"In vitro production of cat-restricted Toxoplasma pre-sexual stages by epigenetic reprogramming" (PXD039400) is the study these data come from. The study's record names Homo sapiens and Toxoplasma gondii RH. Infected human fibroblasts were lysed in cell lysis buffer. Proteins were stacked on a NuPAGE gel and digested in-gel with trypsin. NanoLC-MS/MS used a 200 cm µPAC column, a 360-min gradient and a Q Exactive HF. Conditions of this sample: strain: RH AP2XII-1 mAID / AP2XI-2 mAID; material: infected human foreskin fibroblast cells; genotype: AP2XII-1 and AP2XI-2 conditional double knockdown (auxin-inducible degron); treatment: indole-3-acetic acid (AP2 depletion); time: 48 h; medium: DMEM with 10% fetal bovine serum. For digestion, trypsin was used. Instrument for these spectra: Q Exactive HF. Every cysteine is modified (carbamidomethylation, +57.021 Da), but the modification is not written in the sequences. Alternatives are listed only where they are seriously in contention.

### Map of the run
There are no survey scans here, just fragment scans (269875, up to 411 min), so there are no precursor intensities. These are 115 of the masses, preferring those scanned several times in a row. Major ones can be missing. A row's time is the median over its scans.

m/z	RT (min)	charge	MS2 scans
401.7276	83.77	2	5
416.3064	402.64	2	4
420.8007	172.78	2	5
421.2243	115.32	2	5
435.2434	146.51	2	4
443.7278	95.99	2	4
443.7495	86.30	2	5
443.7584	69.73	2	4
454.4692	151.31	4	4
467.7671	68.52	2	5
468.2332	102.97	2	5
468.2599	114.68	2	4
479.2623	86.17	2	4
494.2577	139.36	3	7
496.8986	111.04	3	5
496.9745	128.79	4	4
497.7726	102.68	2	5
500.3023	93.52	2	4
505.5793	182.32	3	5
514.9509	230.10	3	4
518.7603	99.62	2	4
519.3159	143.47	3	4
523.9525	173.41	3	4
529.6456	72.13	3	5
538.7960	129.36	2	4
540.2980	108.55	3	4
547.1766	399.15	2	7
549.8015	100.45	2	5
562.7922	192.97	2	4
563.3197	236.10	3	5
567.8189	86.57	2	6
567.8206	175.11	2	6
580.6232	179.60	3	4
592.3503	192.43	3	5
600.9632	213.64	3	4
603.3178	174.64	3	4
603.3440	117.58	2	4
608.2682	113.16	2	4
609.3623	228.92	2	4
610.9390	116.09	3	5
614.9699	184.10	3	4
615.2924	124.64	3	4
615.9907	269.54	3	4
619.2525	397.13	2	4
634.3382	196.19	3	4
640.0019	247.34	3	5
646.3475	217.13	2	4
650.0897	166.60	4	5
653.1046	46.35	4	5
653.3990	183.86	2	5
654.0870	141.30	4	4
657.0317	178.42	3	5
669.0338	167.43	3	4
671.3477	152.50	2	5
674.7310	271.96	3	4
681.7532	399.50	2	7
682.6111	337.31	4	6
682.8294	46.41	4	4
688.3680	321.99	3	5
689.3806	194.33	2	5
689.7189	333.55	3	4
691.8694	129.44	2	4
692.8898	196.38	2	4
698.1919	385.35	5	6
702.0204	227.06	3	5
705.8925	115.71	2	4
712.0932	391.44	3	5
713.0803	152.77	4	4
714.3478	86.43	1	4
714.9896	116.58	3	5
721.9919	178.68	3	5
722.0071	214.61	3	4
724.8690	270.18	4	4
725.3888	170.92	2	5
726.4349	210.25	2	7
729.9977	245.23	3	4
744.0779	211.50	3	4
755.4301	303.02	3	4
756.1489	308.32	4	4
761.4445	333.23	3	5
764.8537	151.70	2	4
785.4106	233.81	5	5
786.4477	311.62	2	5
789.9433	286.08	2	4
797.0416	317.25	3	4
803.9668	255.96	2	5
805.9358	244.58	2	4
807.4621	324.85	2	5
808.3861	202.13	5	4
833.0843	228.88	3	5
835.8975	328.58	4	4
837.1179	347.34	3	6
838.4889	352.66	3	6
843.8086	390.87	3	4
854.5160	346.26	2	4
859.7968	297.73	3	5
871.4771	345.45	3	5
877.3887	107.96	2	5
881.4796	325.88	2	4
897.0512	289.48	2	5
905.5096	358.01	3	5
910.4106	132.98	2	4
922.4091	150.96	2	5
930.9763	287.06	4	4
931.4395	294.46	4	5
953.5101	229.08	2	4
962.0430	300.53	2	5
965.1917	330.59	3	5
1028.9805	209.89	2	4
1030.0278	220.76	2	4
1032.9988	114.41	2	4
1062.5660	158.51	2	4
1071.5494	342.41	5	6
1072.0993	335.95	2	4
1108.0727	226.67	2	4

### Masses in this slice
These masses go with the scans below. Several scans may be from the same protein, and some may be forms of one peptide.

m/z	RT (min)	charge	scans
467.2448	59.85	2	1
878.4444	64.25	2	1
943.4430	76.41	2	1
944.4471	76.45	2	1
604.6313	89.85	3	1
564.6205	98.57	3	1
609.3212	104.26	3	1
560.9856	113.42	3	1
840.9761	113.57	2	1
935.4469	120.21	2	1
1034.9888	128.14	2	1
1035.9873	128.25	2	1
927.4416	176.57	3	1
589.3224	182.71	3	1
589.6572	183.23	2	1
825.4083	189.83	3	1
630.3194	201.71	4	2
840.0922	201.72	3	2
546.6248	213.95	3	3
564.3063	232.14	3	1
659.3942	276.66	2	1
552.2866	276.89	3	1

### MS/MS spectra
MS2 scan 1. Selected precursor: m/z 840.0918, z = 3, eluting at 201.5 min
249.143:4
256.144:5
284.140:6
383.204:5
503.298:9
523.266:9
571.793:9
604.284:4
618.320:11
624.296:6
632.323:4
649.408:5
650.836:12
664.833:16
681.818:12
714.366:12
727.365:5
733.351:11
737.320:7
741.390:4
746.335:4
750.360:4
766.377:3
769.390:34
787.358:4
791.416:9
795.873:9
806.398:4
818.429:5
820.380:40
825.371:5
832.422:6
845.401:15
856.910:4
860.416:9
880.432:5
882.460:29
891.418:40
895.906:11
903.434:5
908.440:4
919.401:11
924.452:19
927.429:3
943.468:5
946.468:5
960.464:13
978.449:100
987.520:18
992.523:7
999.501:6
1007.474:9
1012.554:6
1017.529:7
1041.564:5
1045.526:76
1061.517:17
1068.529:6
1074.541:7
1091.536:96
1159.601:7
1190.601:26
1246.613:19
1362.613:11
Top candidate: TVFFHHIYPWVLSASDDQTVR
Confidence in the match: 99%
Also possible: none found
From: Coatomer alpha subunit, putative (BN1205_090650, B9QK32, Toxoplasma gondii)
Ion assignments: 503.298 = y4; 618.320 = y5; 733.351 = y6; 820.380 = y7; 891.418 = y8; 978.449 = y9; 1091.536 = y10; 1190.601 = y11; 632.323 = b5; 882.460 = b7; 1045.526 = b8; 523.266 = b8++; 571.793 = b9++; 664.833 = b10++; 714.366 = b11++; 1017.529 = a8; 256.144 = PW-CO internal; 284.140 = PW internal

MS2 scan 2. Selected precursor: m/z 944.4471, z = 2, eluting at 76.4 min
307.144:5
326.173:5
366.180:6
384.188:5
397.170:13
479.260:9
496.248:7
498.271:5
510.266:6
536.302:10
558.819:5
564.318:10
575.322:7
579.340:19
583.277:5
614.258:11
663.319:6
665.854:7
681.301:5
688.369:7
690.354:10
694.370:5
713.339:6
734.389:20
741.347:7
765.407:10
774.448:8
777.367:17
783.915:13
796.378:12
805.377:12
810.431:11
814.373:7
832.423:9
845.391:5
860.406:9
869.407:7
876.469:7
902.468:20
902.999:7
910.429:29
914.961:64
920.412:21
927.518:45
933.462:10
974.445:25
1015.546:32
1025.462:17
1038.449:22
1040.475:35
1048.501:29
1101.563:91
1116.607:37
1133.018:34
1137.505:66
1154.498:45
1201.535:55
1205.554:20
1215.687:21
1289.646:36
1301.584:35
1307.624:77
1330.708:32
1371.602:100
Top candidate: AGATTLGIYNM(ox)NNELCK isolated at M+2
Confidence in the match: 60%
Also possible: none found
From: Coatomer alpha subunit, putative (BN1205_090650, B9QK32, Toxoplasma gondii), if the peptide is right
Ion assignments: 307.144 = y2; 663.319 = y5; 777.367 = y6; 1038.449 = y8; 1371.602 = y11; 860.406 = y7-CH4SO; 974.445 = y8-CH4SO; 1137.505 = y9-CH4SO; 1307.624 = y11-CH4SO; 384.188 = b5-H2O; 1205.554 = b12-H2O

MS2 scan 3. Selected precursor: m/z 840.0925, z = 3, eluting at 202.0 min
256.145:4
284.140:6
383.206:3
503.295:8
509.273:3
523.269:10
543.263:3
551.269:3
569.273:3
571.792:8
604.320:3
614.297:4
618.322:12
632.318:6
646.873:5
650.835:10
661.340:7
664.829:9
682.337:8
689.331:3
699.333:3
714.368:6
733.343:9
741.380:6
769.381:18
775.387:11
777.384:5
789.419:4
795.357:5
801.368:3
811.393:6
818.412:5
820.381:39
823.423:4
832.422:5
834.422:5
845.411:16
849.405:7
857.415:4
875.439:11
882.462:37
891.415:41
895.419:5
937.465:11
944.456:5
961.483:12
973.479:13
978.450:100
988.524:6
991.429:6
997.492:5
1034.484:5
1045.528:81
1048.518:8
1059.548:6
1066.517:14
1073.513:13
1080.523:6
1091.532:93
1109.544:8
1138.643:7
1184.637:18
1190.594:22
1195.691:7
The same precursor as scan 1. Shared peaks include that scan's y4, y5, y6, y7, y8, y9, y10 and y11.
Top candidate: TVFFHHIYPWVLSASDDQTVR
Confidence in the match: 99%
Also possible: none found
From: Coatomer alpha subunit, putative (BN1205_090650, B9QK32, Toxoplasma gondii)
Ion assignments: 503.295 = y4; 618.322 = y5; 733.343 = y6; 820.381 = y7; 891.415 = y8; 978.450 = y9; 1091.532 = y10; 1190.594 = y11; 875.439 = y15++; 632.318 = b5; 769.381 = b6; 882.462 = b7; 1045.528 = b8; 523.269 = b8++; 571.792 = b9++; 664.829 = b10++; 714.368 = b11++; 1073.513 = y10-H2O; 604.320 = a5; 741.380 = a6; 834.422 = precursor-NH3+++; 256.145 = PW-CO internal; 284.140 = PW internal; 383.206 = PWV internal; 551.269 = HHIY internal

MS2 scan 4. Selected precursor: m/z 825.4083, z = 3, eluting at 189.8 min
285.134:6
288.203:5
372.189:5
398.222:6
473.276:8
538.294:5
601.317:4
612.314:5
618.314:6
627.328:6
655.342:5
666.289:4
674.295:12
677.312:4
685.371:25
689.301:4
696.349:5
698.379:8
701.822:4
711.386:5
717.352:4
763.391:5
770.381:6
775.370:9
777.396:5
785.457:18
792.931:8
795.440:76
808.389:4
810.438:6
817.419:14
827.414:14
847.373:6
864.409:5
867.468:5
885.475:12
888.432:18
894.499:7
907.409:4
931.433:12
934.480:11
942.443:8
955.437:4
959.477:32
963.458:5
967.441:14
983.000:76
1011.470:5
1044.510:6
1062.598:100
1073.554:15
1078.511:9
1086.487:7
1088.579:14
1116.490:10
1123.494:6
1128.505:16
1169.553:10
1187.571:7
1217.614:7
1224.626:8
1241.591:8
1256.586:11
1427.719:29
Top candidate: FHLALEVGSM(ox)DDALAAAQEINDK
Confidence in the match: 90%
Also possible: none found
From: Coatomer alpha subunit, putative (BN1205_090650, B9QK32, Toxoplasma gondii)
Ion assignments: 618.314 = y5; 817.419 = y7; 888.432 = y8; 959.477 = y9; 285.134 = b2; 398.222 = b3; 711.386 = b6; 810.438 = b7; 867.468 = b8; 666.289 = b12++; 701.822 = b13++; 942.443 = y9-NH3; 1241.591 = y12-NH3

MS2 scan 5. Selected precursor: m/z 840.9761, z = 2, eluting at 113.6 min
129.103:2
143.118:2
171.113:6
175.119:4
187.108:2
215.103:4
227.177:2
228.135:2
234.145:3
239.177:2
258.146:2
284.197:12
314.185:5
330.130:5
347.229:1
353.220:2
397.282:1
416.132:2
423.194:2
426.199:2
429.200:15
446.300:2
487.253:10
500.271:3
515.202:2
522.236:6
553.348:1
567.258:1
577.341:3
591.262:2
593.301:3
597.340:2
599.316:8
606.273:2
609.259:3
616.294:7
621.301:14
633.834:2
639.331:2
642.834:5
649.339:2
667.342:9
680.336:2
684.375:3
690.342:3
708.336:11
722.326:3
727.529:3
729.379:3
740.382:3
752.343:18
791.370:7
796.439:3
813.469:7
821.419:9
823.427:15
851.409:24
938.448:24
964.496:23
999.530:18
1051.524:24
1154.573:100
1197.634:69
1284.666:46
Top candidate: AVLLSPTGEHVMVISK
Confidence in the match: 99%
Also possible: none found
From: Coatomer alpha subunit, putative (BN1205_090650, B9QK32, Toxoplasma gondii)
Ion assignments: 234.145 = y2; 347.229 = y3; 446.300 = y4; 577.341 = y5; 813.469 = y7; 999.530 = y9; 500.271 = y9++; 1197.634 = y11; 599.316 = y11++; 1284.666 = y12; 642.834 = y12++; 171.113 = b2; 284.197 = b3; 397.282 = b4; 129.103 = y1-H2O; 796.439 = y7-NH3; 633.834 = y12-H2O++; 143.118 = a2; 522.236 = PTGEH internal; 621.301 = PTGEHV internal
Likely also present: VDVDVPDVNIEGPDAK (2+), giving 215.103 = b2; 429.200 = b4; 487.253 = y5; 616.294 = y6; 729.379 = y7; 1154.573 = y11

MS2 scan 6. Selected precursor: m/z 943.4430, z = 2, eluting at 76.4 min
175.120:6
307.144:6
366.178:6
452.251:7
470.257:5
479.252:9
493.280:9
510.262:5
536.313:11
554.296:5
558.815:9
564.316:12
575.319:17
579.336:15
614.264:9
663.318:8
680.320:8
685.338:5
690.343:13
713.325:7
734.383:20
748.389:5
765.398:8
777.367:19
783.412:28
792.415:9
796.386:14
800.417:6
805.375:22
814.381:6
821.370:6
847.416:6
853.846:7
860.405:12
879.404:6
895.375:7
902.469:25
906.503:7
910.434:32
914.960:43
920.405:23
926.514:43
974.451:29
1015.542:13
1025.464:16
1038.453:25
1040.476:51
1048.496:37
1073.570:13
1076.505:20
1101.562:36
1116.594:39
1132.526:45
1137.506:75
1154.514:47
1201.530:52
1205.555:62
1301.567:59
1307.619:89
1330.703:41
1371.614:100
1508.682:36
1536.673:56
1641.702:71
Top candidate: AGATTLGIYNM(ox)NNELCK
Confidence in the match: 90%
Also possible: none found
From: Coatomer alpha subunit, putative (BN1205_090650, B9QK32, Toxoplasma gondii)
Ion assignments: 307.144 = y2; 663.318 = y5; 777.367 = y6; 1038.453 = y8; 1201.530 = y9; 1371.614 = y11; 879.404 = y15++; 860.405 = y7-CH4SO; 1137.506 = y9-CH4SO; 1307.619 = y11-CH4SO; 847.416 = y15-CH4SO++; 554.296 = b7-H2O; 1205.555 = b12-H2O

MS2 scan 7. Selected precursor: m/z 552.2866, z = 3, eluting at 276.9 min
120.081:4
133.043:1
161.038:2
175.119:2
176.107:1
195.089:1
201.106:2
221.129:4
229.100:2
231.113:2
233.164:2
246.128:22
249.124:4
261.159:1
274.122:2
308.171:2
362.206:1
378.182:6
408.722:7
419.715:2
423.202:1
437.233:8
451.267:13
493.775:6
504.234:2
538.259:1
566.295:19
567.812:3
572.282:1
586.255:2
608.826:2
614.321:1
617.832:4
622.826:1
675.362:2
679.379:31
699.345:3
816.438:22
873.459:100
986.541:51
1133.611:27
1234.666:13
Top candidate: CIFTFLGHLDYLR
Confidence in the match: 99%
Also possible: none found
From: Coatomer alpha subunit, putative (BN1205_090650, B9QK32, Toxoplasma gondii)
Ion assignments: 175.119 = y1; 451.267 = y3; 566.295 = y4; 679.379 = y5; 816.438 = y6; 408.722 = y6++; 873.459 = y7; 437.233 = y7++; 986.541 = y8; 493.775 = y8++; 1133.611 = y9; 1234.666 = y10; 617.832 = y10++; 274.122 = b2; 608.826 = y10-H2O++; 133.043 = a1; 246.128 = a2; 195.089 = GH internal; 221.129 = FT-CO internal; 231.113 = FT-H2O internal; 233.164 = IF-CO internal; 249.124 = FT internal; 261.159 = IF internal; 308.171 = LGH internal; 362.206 = IFT internal; 423.202 = GHLD internal; 120.081 = imm. F

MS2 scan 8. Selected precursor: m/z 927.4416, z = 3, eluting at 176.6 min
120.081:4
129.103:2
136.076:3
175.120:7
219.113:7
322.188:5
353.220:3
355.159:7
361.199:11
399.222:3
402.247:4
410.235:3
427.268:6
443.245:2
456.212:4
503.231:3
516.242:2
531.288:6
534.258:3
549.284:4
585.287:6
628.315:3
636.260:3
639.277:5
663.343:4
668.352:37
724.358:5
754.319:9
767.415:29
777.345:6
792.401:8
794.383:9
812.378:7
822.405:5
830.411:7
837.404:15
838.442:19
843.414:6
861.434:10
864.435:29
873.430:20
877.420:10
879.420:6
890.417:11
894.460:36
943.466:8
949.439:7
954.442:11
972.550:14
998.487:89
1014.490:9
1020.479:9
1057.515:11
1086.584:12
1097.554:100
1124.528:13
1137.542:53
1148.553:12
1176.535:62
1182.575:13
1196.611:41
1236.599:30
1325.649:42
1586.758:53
Top candidate: FALSDNGTTEASGGFEVVCAVHENIR
Confidence in the match: 99%
Also possible: none found
From: Coatomer alpha subunit, putative (BN1205_090650, B9QK32, Toxoplasma gondii)
Ion assignments: 175.120 = y1; 402.247 = y3; 531.288 = y4; 668.352 = y5; 767.415 = y6; 838.442 = y7; 998.487 = y8; 1097.554 = y9; 549.284 = y9++; 1196.611 = y10; 1325.649 = y11; 663.343 = y11++; 1586.758 = y14; 837.404 = y15++; 219.113 = b2; 534.258 = b5; 516.242 = b5-H2O; 1176.535 = b12-H2O; 120.081 = imm. F

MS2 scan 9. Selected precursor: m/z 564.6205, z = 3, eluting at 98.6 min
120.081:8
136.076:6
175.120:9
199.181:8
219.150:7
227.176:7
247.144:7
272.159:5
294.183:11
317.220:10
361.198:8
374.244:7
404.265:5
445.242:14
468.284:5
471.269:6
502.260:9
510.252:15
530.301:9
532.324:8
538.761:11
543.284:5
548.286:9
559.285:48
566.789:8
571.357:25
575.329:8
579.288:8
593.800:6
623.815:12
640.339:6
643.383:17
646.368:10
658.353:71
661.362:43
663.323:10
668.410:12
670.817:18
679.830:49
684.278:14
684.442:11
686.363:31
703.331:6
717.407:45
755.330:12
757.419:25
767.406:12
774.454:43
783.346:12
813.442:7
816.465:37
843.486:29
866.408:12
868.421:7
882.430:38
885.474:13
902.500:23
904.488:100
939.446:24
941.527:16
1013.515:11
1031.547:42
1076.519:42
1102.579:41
Top candidate: SSSALAVGHDSGMVVFK
Confidence in the match: 90%
Also possible: none found
From: Coatomer alpha subunit, putative (BN1205_090650, B9QK32, Toxoplasma gondii)
Ion assignments: 294.183 = y2; 767.406 = y7; 882.430 = y8; 510.252 = y9++; 1076.519 = y10; 538.761 = y10++; 623.815 = y12++; 579.288 = y11-H2O++; 120.081 = imm. F

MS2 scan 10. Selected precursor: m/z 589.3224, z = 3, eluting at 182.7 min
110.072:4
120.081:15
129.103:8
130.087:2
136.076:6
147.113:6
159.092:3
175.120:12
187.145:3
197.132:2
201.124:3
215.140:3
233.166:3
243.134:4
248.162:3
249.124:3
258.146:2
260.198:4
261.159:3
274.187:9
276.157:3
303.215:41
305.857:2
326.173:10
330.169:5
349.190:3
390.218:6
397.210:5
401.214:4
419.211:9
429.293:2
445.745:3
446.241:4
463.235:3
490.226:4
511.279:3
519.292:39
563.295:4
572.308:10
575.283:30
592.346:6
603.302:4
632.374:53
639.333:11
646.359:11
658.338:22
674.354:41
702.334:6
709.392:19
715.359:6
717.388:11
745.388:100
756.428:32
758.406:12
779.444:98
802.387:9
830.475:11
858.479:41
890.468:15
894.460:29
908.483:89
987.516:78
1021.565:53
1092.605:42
Top candidate: KGYPEVALEFLTDKR
Confidence in the match: 99%
Also possible: none found
From: Coatomer alpha subunit, putative (BN1205_090650, B9QK32, Toxoplasma gondii)
Ion assignments: 175.120 = y1; 303.215 = y2; 519.292 = y4; 632.374 = y5; 779.444 = y6; 908.483 = y7; 1021.565 = y8; 1092.605 = y9; 709.392 = y12++; 349.190 = b3; 446.241 = b4; 575.283 = b5; 674.354 = b6; 745.388 = b7; 858.479 = b8; 987.516 = b9; 401.214 = y3-NH3; 890.468 = y7-H2O; 445.745 = y7-H2O++; 646.359 = a6; 830.475 = a8; 187.145 = LT-CO internal; 215.140 = LT internal; 233.166 = FL-CO internal; 243.134 = LE internal; 261.159 = FL internal; 326.173 = PEV internal; 330.169 = LTD internal; 397.210 = PEVA internal; 639.333 = PEVALE internal; 120.081 = imm. F; 136.076 = imm. Y

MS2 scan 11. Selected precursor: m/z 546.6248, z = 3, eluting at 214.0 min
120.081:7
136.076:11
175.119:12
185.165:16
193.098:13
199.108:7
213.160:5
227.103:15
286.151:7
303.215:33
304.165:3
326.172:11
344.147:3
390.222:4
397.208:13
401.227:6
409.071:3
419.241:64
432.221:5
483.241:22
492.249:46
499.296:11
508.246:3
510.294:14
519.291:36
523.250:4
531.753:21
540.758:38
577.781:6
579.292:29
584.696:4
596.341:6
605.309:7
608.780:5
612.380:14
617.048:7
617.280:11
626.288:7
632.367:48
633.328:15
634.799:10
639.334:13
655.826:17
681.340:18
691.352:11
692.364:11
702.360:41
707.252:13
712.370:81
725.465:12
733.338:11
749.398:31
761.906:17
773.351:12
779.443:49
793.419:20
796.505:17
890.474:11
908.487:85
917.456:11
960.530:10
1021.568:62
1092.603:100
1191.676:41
Compared with scan 10, the neutral mass is about 128.09 Da lighter. Recurring here: that scan's y1, y2, y4, y5, y6, y7, y8 and y9.
Top candidate: GYPEVALEFLTDKR
Confidence in the match: 99%
Also possible: none found
From: Coatomer alpha subunit, putative (BN1205_090650, B9QK32, Toxoplasma gondii)
Ion assignments: 175.119 = y1; 303.215 = y2; 519.291 = y4; 632.367 = y5; 779.443 = y6; 390.222 = y6++; 908.487 = y7; 1021.568 = y8; 1092.603 = y9; 1191.676 = y10; 596.341 = y10++; 890.474 = y7-H2O; 712.370 = b7-H2O; 193.098 = a2; 199.108 = PE-CO internal; 227.103 = PE internal; 326.172 = PEV internal; 397.208 = PEVA internal; 510.294 = PEVAL internal; 639.334 = PEVALE internal; 120.081 = imm. F; 136.076 = imm. Y

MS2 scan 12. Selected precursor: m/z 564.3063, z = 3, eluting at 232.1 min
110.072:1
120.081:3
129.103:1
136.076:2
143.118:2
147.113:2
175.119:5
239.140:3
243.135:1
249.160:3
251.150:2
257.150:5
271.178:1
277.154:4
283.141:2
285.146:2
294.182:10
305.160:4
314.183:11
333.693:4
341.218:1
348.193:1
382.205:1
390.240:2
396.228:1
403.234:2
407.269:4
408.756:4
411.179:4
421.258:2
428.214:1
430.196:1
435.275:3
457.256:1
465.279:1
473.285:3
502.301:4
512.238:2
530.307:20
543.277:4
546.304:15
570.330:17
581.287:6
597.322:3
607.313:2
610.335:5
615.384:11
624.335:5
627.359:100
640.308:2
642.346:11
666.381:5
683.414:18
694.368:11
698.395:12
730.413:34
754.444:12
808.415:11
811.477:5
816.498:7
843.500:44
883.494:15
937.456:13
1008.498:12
Top candidate: GIIHCLNEAIYIFK
Confidence in the match: 99%
Also possible: none found
From: Coatomer alpha subunit, putative (BN1205_090650, B9QK32, Toxoplasma gondii)
Ion assignments: 147.113 = y1; 294.182 = y2; 407.269 = y3; 570.330 = y4; 683.414 = y5; 754.444 = y6; 883.494 = y7; 421.258 = b4; 581.287 = b5; 694.368 = b6; 808.415 = b7; 937.456 = b8; 1008.498 = b9; 129.103 = y1-H2O; 277.154 = y2-NH3; 390.240 = y3-NH3; 666.381 = y5-NH3; 143.118 = a2; 348.193 = AIY internal; 411.179 = IHC internal; 428.214 = LNEA internal; 110.072 = imm. H; 120.081 = imm. F; 136.076 = imm. Y

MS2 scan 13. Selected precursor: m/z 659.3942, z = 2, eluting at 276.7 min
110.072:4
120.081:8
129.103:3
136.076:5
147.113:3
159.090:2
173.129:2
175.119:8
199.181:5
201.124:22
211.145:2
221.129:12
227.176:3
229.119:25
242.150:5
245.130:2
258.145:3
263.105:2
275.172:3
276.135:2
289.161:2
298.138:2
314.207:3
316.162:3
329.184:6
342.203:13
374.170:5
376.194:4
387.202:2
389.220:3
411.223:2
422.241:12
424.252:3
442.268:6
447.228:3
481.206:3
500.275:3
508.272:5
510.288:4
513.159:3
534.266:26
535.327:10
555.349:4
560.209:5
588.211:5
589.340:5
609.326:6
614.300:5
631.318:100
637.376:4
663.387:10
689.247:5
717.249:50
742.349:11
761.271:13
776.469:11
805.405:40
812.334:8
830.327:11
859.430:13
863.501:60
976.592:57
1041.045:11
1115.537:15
Top candidate: DLLLSLQLFQK
Confidence in the match: 99%
Also possible: none found
From: Coatomer alpha subunit, putative (BN1205_090650, B9QK32, Toxoplasma gondii)
Ion assignments: 147.113 = y1; 275.172 = y2; 422.241 = y3; 535.327 = y4; 663.387 = y5; 776.469 = y6; 863.501 = y7; 976.592 = y8; 229.119 = b2; 342.203 = b3; 129.103 = y1-H2O; 258.145 = y2-NH3; 201.124 = a2; 314.207 = a3; 329.184 = SLQ internal; 389.220 = QLF internal; 442.268 = LSLQ internal; 120.081 = imm. F

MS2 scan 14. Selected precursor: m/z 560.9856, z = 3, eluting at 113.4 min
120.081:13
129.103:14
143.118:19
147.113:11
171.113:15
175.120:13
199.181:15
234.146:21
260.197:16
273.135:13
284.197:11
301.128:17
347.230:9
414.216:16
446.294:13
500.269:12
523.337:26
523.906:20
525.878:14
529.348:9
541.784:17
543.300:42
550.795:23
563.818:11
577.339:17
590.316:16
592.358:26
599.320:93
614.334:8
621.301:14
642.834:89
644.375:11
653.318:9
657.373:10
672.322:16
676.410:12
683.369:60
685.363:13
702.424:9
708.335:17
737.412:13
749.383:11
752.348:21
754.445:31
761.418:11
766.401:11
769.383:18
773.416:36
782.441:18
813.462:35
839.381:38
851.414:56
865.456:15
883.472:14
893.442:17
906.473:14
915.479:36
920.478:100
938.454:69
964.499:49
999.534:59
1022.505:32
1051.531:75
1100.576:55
The same neutral mass as scan 5, in a different charge state and at about the same time. Shared peaks include that scan's y3, y4, y5, y7, y9, y9++, y11++ and y12++.
Top candidate: AVLLSPTGEHVMVISK
Confidence in the match: 99%
Also possible: none found
From: Coatomer alpha subunit, putative (BN1205_090650, B9QK32, Toxoplasma gondii)
Ion assignments: 147.113 = y1; 234.146 = y2; 347.230 = y3; 446.294 = y4; 577.339 = y5; 676.410 = y6; 813.462 = y7; 999.534 = y9; 500.269 = y9++; 1100.576 = y10; 550.795 = y10++; 599.320 = y11++; 642.834 = y12++; 171.113 = b2; 284.197 = b3; 129.103 = y1-H2O; 541.784 = y10-H2O++; 590.316 = y11-H2O++; 143.118 = a2; 621.301 = PTGEHV internal
Likely also present: RPVVACVVETPLGEEDKLPK (4+), giving 523.337 = b5; 683.369 = b6; 782.441 = b7; 915.479 = y8

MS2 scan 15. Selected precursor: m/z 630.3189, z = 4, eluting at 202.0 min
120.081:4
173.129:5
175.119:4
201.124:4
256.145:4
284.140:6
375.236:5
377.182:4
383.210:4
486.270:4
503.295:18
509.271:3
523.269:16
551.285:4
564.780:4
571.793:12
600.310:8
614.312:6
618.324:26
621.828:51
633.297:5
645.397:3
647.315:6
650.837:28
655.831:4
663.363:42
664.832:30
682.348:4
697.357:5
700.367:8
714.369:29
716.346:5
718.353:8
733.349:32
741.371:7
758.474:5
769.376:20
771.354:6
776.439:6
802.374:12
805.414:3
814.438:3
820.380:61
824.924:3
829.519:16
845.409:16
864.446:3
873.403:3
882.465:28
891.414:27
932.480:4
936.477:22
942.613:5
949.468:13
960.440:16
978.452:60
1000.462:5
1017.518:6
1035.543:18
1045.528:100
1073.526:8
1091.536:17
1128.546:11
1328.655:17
Same neutral mass as scan 1, at another charge. The peaks in common include that scan's b11++, y4, y5, y6, y7, y8, y9 and y10.
Top candidate: TVFFHHIYPWVLSASDDQTVR
Confidence in the match: 99%
Also possible: none found
From: Coatomer alpha subunit, putative (BN1205_090650, B9QK32, Toxoplasma gondii)
Ion assignments: 175.119 = y1; 375.236 = y3; 503.295 = y4; 618.324 = y5; 733.349 = y6; 820.380 = y7; 891.414 = y8; 978.452 = y9; 1091.536 = y10; 201.124 = b2; 769.376 = b6; 882.465 = b7; 1045.528 = b8; 523.269 = b8++; 571.793 = b9++; 1328.655 = b10; 664.832 = b10++; 714.369 = b11++; 486.270 = y4-NH3; 600.310 = y5-H2O; 802.374 = y7-H2O; 873.403 = y8-H2O; 960.440 = y9-H2O; 1073.526 = y10-H2O; 614.312 = b5-H2O; 864.446 = b7-H2O; 655.831 = b10-H2O++; 173.129 = a2; 256.145 = PW-CO internal; 284.140 = PW internal; 383.210 = PWV internal; 120.081 = imm. F

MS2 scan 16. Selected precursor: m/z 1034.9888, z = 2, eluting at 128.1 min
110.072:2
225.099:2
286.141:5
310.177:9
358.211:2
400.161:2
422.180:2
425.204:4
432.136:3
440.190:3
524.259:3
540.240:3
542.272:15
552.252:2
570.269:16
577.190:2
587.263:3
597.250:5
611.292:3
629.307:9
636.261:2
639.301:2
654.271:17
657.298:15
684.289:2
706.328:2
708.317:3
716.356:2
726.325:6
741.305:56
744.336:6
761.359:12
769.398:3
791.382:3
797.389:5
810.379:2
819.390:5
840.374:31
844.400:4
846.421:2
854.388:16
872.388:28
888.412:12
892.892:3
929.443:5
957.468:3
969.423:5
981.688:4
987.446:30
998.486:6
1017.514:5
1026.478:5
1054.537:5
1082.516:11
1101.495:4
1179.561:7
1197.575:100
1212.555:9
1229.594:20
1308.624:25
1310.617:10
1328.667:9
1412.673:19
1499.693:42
Top candidate: GIDFHSSQPLFVSGGDDYK
Confidence in the match: 99%
Also possible: none found
From: Coatomer alpha subunit, putative (BN1205_090650, B9QK32, Toxoplasma gondii)
Ion assignments: 310.177 = y2; 425.204 = y3; 540.240 = y4; 597.250 = y5; 654.271 = y6; 741.305 = y7; 840.374 = y8; 987.446 = y9; 1197.575 = y11; 1412.673 = y13; 1499.693 = y14; 286.141 = b3; 570.269 = b5; 657.298 = b6; 744.336 = b7; 872.388 = b8; 1082.516 = b10; 1229.594 = b11; 1328.667 = b12; 636.261 = y6-H2O; 969.423 = y9-H2O; 1179.561 = y11-H2O; 1308.624 = y12-NH3; 810.379 = y15-NH3++; 552.252 = b5-H2O; 726.325 = b7-H2O; 854.388 = b8-H2O; 1212.555 = b11-NH3; 542.272 = a5; 629.307 = a6; 844.400 = a8; 1054.537 = a10; 1026.478 = precursor-NH3++; 225.099 = HS internal; 358.211 = PLF internal; 400.161 = DFH internal; 440.190 = HSSQ internal; 110.072 = imm. H

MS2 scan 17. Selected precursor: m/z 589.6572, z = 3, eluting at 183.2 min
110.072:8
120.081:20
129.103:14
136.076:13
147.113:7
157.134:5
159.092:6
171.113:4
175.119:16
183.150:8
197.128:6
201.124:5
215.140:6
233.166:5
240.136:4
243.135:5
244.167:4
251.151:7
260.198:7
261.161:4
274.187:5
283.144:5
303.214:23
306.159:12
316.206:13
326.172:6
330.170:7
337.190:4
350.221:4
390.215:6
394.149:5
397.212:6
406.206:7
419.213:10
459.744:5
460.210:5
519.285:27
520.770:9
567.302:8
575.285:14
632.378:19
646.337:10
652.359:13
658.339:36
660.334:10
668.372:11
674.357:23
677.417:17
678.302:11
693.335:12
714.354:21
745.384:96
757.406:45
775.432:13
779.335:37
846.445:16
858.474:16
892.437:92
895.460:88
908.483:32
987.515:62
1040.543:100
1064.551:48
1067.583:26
Top candidate: KGYPEVALEFLTDKR isolated at M+1
Confidence in the match: 99%
Also possible: none found
From: Coatomer alpha subunit, putative (BN1205_090650, B9QK32, Toxoplasma gondii)
Ion assignments: 175.119 = y1; 303.214 = y2; 519.285 = y4; 632.378 = y5; 908.483 = y7; 575.285 = b5; 674.357 = b6; 745.384 = b7; 858.474 = b8; 987.515 = b9; 652.359 = y11-NH3++; 326.172 = PEV internal; 120.081 = imm. F; 136.076 = imm. Y

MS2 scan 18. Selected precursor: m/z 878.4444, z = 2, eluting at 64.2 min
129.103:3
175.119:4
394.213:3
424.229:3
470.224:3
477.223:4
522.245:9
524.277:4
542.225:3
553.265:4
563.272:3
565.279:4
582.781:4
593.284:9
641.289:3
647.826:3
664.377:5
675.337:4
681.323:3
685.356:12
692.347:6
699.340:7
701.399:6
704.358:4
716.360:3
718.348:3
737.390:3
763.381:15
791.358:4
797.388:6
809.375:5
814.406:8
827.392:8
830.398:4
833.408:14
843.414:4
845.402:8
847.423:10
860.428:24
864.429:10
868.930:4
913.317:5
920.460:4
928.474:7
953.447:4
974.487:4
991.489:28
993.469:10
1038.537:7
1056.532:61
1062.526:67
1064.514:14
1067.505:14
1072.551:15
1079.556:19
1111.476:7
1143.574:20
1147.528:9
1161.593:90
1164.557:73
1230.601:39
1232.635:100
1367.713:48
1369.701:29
Top candidate: NAAGAHAVAEVSICEVR isolated at M+2
Confidence in the match: 90%
Also possible: none found
From: Coatomer alpha subunit, putative (BN1205_090650, B9QK32, Toxoplasma gondii)
Ion assignments: 175.119 = y1; 1062.526 = y9; 1161.593 = y10; 1232.635 = y11; 1369.701 = y12; 685.356 = y12++; 522.245 = b6; 593.284 = b7; 692.347 = b8; 763.381 = b9; 991.489 = b11; 1143.574 = y10-H2O; 974.487 = b11-NH3; 868.930 = precursor-NH3++

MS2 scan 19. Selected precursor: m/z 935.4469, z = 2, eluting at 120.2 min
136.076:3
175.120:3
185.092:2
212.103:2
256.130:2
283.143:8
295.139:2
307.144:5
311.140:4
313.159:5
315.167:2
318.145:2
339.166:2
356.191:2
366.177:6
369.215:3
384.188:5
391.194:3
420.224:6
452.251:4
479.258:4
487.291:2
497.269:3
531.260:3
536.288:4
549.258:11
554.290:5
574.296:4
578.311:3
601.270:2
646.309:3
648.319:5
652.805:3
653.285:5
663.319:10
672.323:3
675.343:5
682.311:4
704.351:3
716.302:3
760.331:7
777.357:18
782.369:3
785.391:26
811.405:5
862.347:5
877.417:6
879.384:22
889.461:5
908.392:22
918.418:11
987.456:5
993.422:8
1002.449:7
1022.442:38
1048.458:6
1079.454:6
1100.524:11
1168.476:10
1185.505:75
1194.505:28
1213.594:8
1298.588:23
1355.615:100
Compared with scan 6, the neutral mass is about 15.99 Da lighter. The peaks in common include scan 6's y2, y5 and y6. Shifted by that mass: that scan's y8 to 1022.442, y11 to 1355.615.
Top candidate: AGATTLGIYNMNNELCK
Confidence in the match: 99%
Also possible: none found
From: Coatomer alpha subunit, putative (BN1205_090650, B9QK32, Toxoplasma gondii)
Ion assignments: 307.144 = y2; 420.224 = y3; 663.319 = y5; 777.357 = y6; 908.392 = y7; 1022.442 = y8; 1185.505 = y9; 1298.588 = y10; 1355.615 = y11; 531.260 = y4-H2O; 760.331 = y6-NH3; 1168.476 = y9-NH3; 283.143 = b4-H2O; 384.188 = b5-H2O; 497.269 = b6-H2O; 554.290 = b7-H2O; 136.076 = imm. Y

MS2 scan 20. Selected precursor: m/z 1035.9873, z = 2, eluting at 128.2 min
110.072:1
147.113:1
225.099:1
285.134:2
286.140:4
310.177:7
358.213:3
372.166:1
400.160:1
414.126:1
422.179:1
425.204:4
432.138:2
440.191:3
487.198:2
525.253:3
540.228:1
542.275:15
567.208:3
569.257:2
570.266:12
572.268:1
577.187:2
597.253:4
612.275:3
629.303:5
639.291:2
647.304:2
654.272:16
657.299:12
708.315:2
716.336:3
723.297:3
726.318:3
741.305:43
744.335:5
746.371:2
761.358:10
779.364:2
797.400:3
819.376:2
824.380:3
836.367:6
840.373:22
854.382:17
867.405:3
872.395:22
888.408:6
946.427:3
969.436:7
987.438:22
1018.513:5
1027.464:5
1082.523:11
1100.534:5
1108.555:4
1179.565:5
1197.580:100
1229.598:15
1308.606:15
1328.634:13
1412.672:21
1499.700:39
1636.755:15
Top candidate: GIDFHSSQPLFVSGGDDYK isolated at M+2
Confidence in the match: 99%
Also possible: none found
From: Coatomer alpha subunit, putative (BN1205_090650, B9QK32, Toxoplasma gondii)
Ion assignments: 147.113 = y1; 310.177 = y2; 425.204 = y3; 540.228 = y4; 597.253 = y5; 654.272 = y6; 741.305 = y7; 840.373 = y8; 987.438 = y9; 1100.534 = y10; 1197.580 = y11; 1412.672 = y13; 1499.700 = y14; 1636.755 = y15; 286.140 = b3; 570.266 = b5; 657.299 = b6; 744.335 = b7; 872.395 = b8; 969.436 = b9; 1082.523 = b10; 1229.598 = b11; 723.297 = y7-H2O; 1179.565 = y11-H2O; 1308.606 = y12-NH3; 639.291 = b6-H2O; 726.318 = b7-H2O; 854.382 = b8-H2O; 542.275 = a5; 629.303 = a6; 716.336 = a7; 225.099 = HS internal; 285.134 = FH internal; 358.213 = PLF internal; 372.166 = FHS internal; 400.160 = DFH internal; 440.191 = HSSQ internal; 110.072 = imm. H

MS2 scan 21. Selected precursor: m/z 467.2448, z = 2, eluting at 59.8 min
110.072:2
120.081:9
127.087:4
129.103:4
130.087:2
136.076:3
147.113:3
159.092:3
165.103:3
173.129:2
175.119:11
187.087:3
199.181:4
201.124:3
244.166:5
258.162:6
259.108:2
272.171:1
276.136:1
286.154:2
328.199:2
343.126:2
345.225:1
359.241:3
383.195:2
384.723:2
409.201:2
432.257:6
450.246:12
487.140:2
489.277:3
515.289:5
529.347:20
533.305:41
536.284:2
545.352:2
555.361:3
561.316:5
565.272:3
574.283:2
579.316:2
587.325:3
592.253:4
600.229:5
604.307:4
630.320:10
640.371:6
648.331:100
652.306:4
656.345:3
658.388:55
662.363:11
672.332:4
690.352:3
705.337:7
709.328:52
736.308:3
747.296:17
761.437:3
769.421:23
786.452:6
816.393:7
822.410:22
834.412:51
Top candidate: VWDTSGLR
Confidence in the match: 99%
Also possible: none found
From: Coatomer alpha subunit, putative (BN1205_090650, B9QK32, Toxoplasma gondii)
Ion assignments: 175.119 = y1; 345.225 = y3; 432.257 = y4; 533.305 = y5; 648.331 = y6; 834.412 = y7; 286.154 = b2; 328.199 = y3-NH3; 630.320 = y6-H2O; 816.393 = y7-H2O; 258.162 = a2; 159.092 = imm. W

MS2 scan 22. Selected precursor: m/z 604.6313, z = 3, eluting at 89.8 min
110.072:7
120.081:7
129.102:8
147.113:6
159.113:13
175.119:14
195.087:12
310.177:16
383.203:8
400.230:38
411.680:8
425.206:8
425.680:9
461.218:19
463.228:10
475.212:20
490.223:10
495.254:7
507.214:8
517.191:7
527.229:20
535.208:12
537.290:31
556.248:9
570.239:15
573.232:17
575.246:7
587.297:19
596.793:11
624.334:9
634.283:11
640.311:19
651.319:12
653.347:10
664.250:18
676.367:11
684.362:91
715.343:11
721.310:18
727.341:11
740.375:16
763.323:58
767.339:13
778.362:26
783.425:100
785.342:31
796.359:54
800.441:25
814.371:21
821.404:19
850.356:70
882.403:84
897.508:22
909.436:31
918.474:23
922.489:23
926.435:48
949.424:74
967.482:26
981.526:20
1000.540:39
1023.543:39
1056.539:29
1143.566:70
Top candidate: GHFNNVSCLVFHPQR
Confidence in the match: 99%
Also possible: none found
From: Coatomer alpha subunit, putative (BN1205_090650, B9QK32, Toxoplasma gondii)
Ion assignments: 175.119 = y1; 400.230 = y3; 537.290 = y4; 684.362 = y5; 783.425 = y6; 1056.539 = y8; 1143.566 = y9; 195.087 = b2; 570.239 = b5; 383.203 = y3-NH3; 556.248 = b10-NH3++; 110.072 = imm. H; 120.081 = imm. F

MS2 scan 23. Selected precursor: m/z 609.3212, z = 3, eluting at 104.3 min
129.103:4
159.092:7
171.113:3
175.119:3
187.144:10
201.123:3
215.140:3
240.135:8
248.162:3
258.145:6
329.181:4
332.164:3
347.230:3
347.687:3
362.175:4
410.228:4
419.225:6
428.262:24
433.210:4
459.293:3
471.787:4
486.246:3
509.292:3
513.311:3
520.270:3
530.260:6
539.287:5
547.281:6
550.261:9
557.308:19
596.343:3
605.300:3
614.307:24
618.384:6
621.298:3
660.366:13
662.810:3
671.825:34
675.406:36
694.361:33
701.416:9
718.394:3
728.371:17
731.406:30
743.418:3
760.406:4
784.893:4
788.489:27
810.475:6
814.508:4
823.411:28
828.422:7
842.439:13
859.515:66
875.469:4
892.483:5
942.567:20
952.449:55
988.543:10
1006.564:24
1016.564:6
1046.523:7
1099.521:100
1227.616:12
Top candidate: IGSLIDKFEEHEGPVR
Confidence in the match: 99%
Also possible: none found
From: Coatomer alpha subunit, putative (BN1205_090650, B9QK32, Toxoplasma gondii)
Ion assignments: 175.119 = y1; 428.262 = y4; 557.308 = y5; 694.361 = y6; 347.687 = y6++; 823.411 = y7; 952.449 = y8; 1099.521 = y9; 550.261 = y9++; 1227.616 = y10; 614.307 = y10++; 671.825 = y11++; 828.422 = y14++; 171.113 = b2; 258.145 = b3; 728.371 = b13++; 539.287 = y5-H2O; 605.300 = y10-H2O++; 662.810 = y11-H2O++; 240.135 = b3-H2O; 201.123 = SL internal

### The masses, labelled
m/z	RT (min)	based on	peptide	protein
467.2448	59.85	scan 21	VWDTSGLR	Coatomer alpha subunit, putative (B9QK32)
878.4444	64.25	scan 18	NAAGAHAVAEVSICEVR isolated at M+2	Coatomer alpha subunit, putative (B9QK32)
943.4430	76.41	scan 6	AGATTLGIYNM(ox)NNELCK	Coatomer alpha subunit, putative (B9QK32)
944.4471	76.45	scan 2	AGATTLGIYNM(ox)NNELCK isolated at M+2 (uncertain)	Coatomer alpha subunit, putative (B9QK32), if the peptide is right
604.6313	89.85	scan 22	GHFNNVSCLVFHPQR	Coatomer alpha subunit, putative (B9QK32)
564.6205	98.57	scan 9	SSSALAVGHDSGMVVFK	Coatomer alpha subunit, putative (B9QK32)
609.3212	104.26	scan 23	IGSLIDKFEEHEGPVR	Coatomer alpha subunit, putative (B9QK32)
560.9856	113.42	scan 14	AVLLSPTGEHVMVISK	Coatomer alpha subunit, putative (B9QK32)
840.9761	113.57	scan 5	AVLLSPTGEHVMVISK	Coatomer alpha subunit, putative (B9QK32)
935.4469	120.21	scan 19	AGATTLGIYNMNNELCK	Coatomer alpha subunit, putative (B9QK32)
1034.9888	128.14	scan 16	GIDFHSSQPLFVSGGDDYK	Coatomer alpha subunit, putative (B9QK32)
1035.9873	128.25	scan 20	GIDFHSSQPLFVSGGDDYK isolated at M+2	Coatomer alpha subunit, putative (B9QK32)
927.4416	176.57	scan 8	FALSDNGTTEASGGFEVVCAVHENIR	Coatomer alpha subunit, putative (B9QK32)
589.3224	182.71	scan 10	KGYPEVALEFLTDKR	Coatomer alpha subunit, putative (B9QK32)
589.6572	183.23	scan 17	KGYPEVALEFLTDKR isolated at M+1	Coatomer alpha subunit, putative (B9QK32)
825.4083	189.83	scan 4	FHLALEVGSM(ox)DDALAAAQEINDK	Coatomer alpha subunit, putative (B9QK32)
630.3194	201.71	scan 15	TVFFHHIYPWVLSASDDQTVR	Coatomer alpha subunit, putative (B9QK32)
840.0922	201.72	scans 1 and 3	TVFFHHIYPWVLSASDDQTVR	Coatomer alpha subunit, putative (B9QK32)
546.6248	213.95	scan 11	GYPEVALEFLTDKR	Coatomer alpha subunit, putative (B9QK32)
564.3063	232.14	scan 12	GIIHCLNEAIYIFK	Coatomer alpha subunit, putative (B9QK32)
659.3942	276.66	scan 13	DLLLSLQLFQK	Coatomer alpha subunit, putative (B9QK32)
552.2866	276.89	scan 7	CIFTFLGHLDYLR	Coatomer alpha subunit, putative (B9QK32)

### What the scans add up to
- Scans 1, 3, 4, 5, 6, 7, 8, 9, 10, 11, 12, 13, 14, 15, 16, 17, 18, 19, 20, 21, 22 and 23: 16 peptides of Coatomer alpha subunit, putative (BN1205_090650, B9QK32, Toxoplasma gondii). These scans cover residues 43-77, 88-121, 164-171, 258-272, 313-329, 357-367, 374-390, 470-486, 536-551, 559-584, 615-628, 688-702 and 705-727 of its 1300 residues. Scan 2 may belong here too.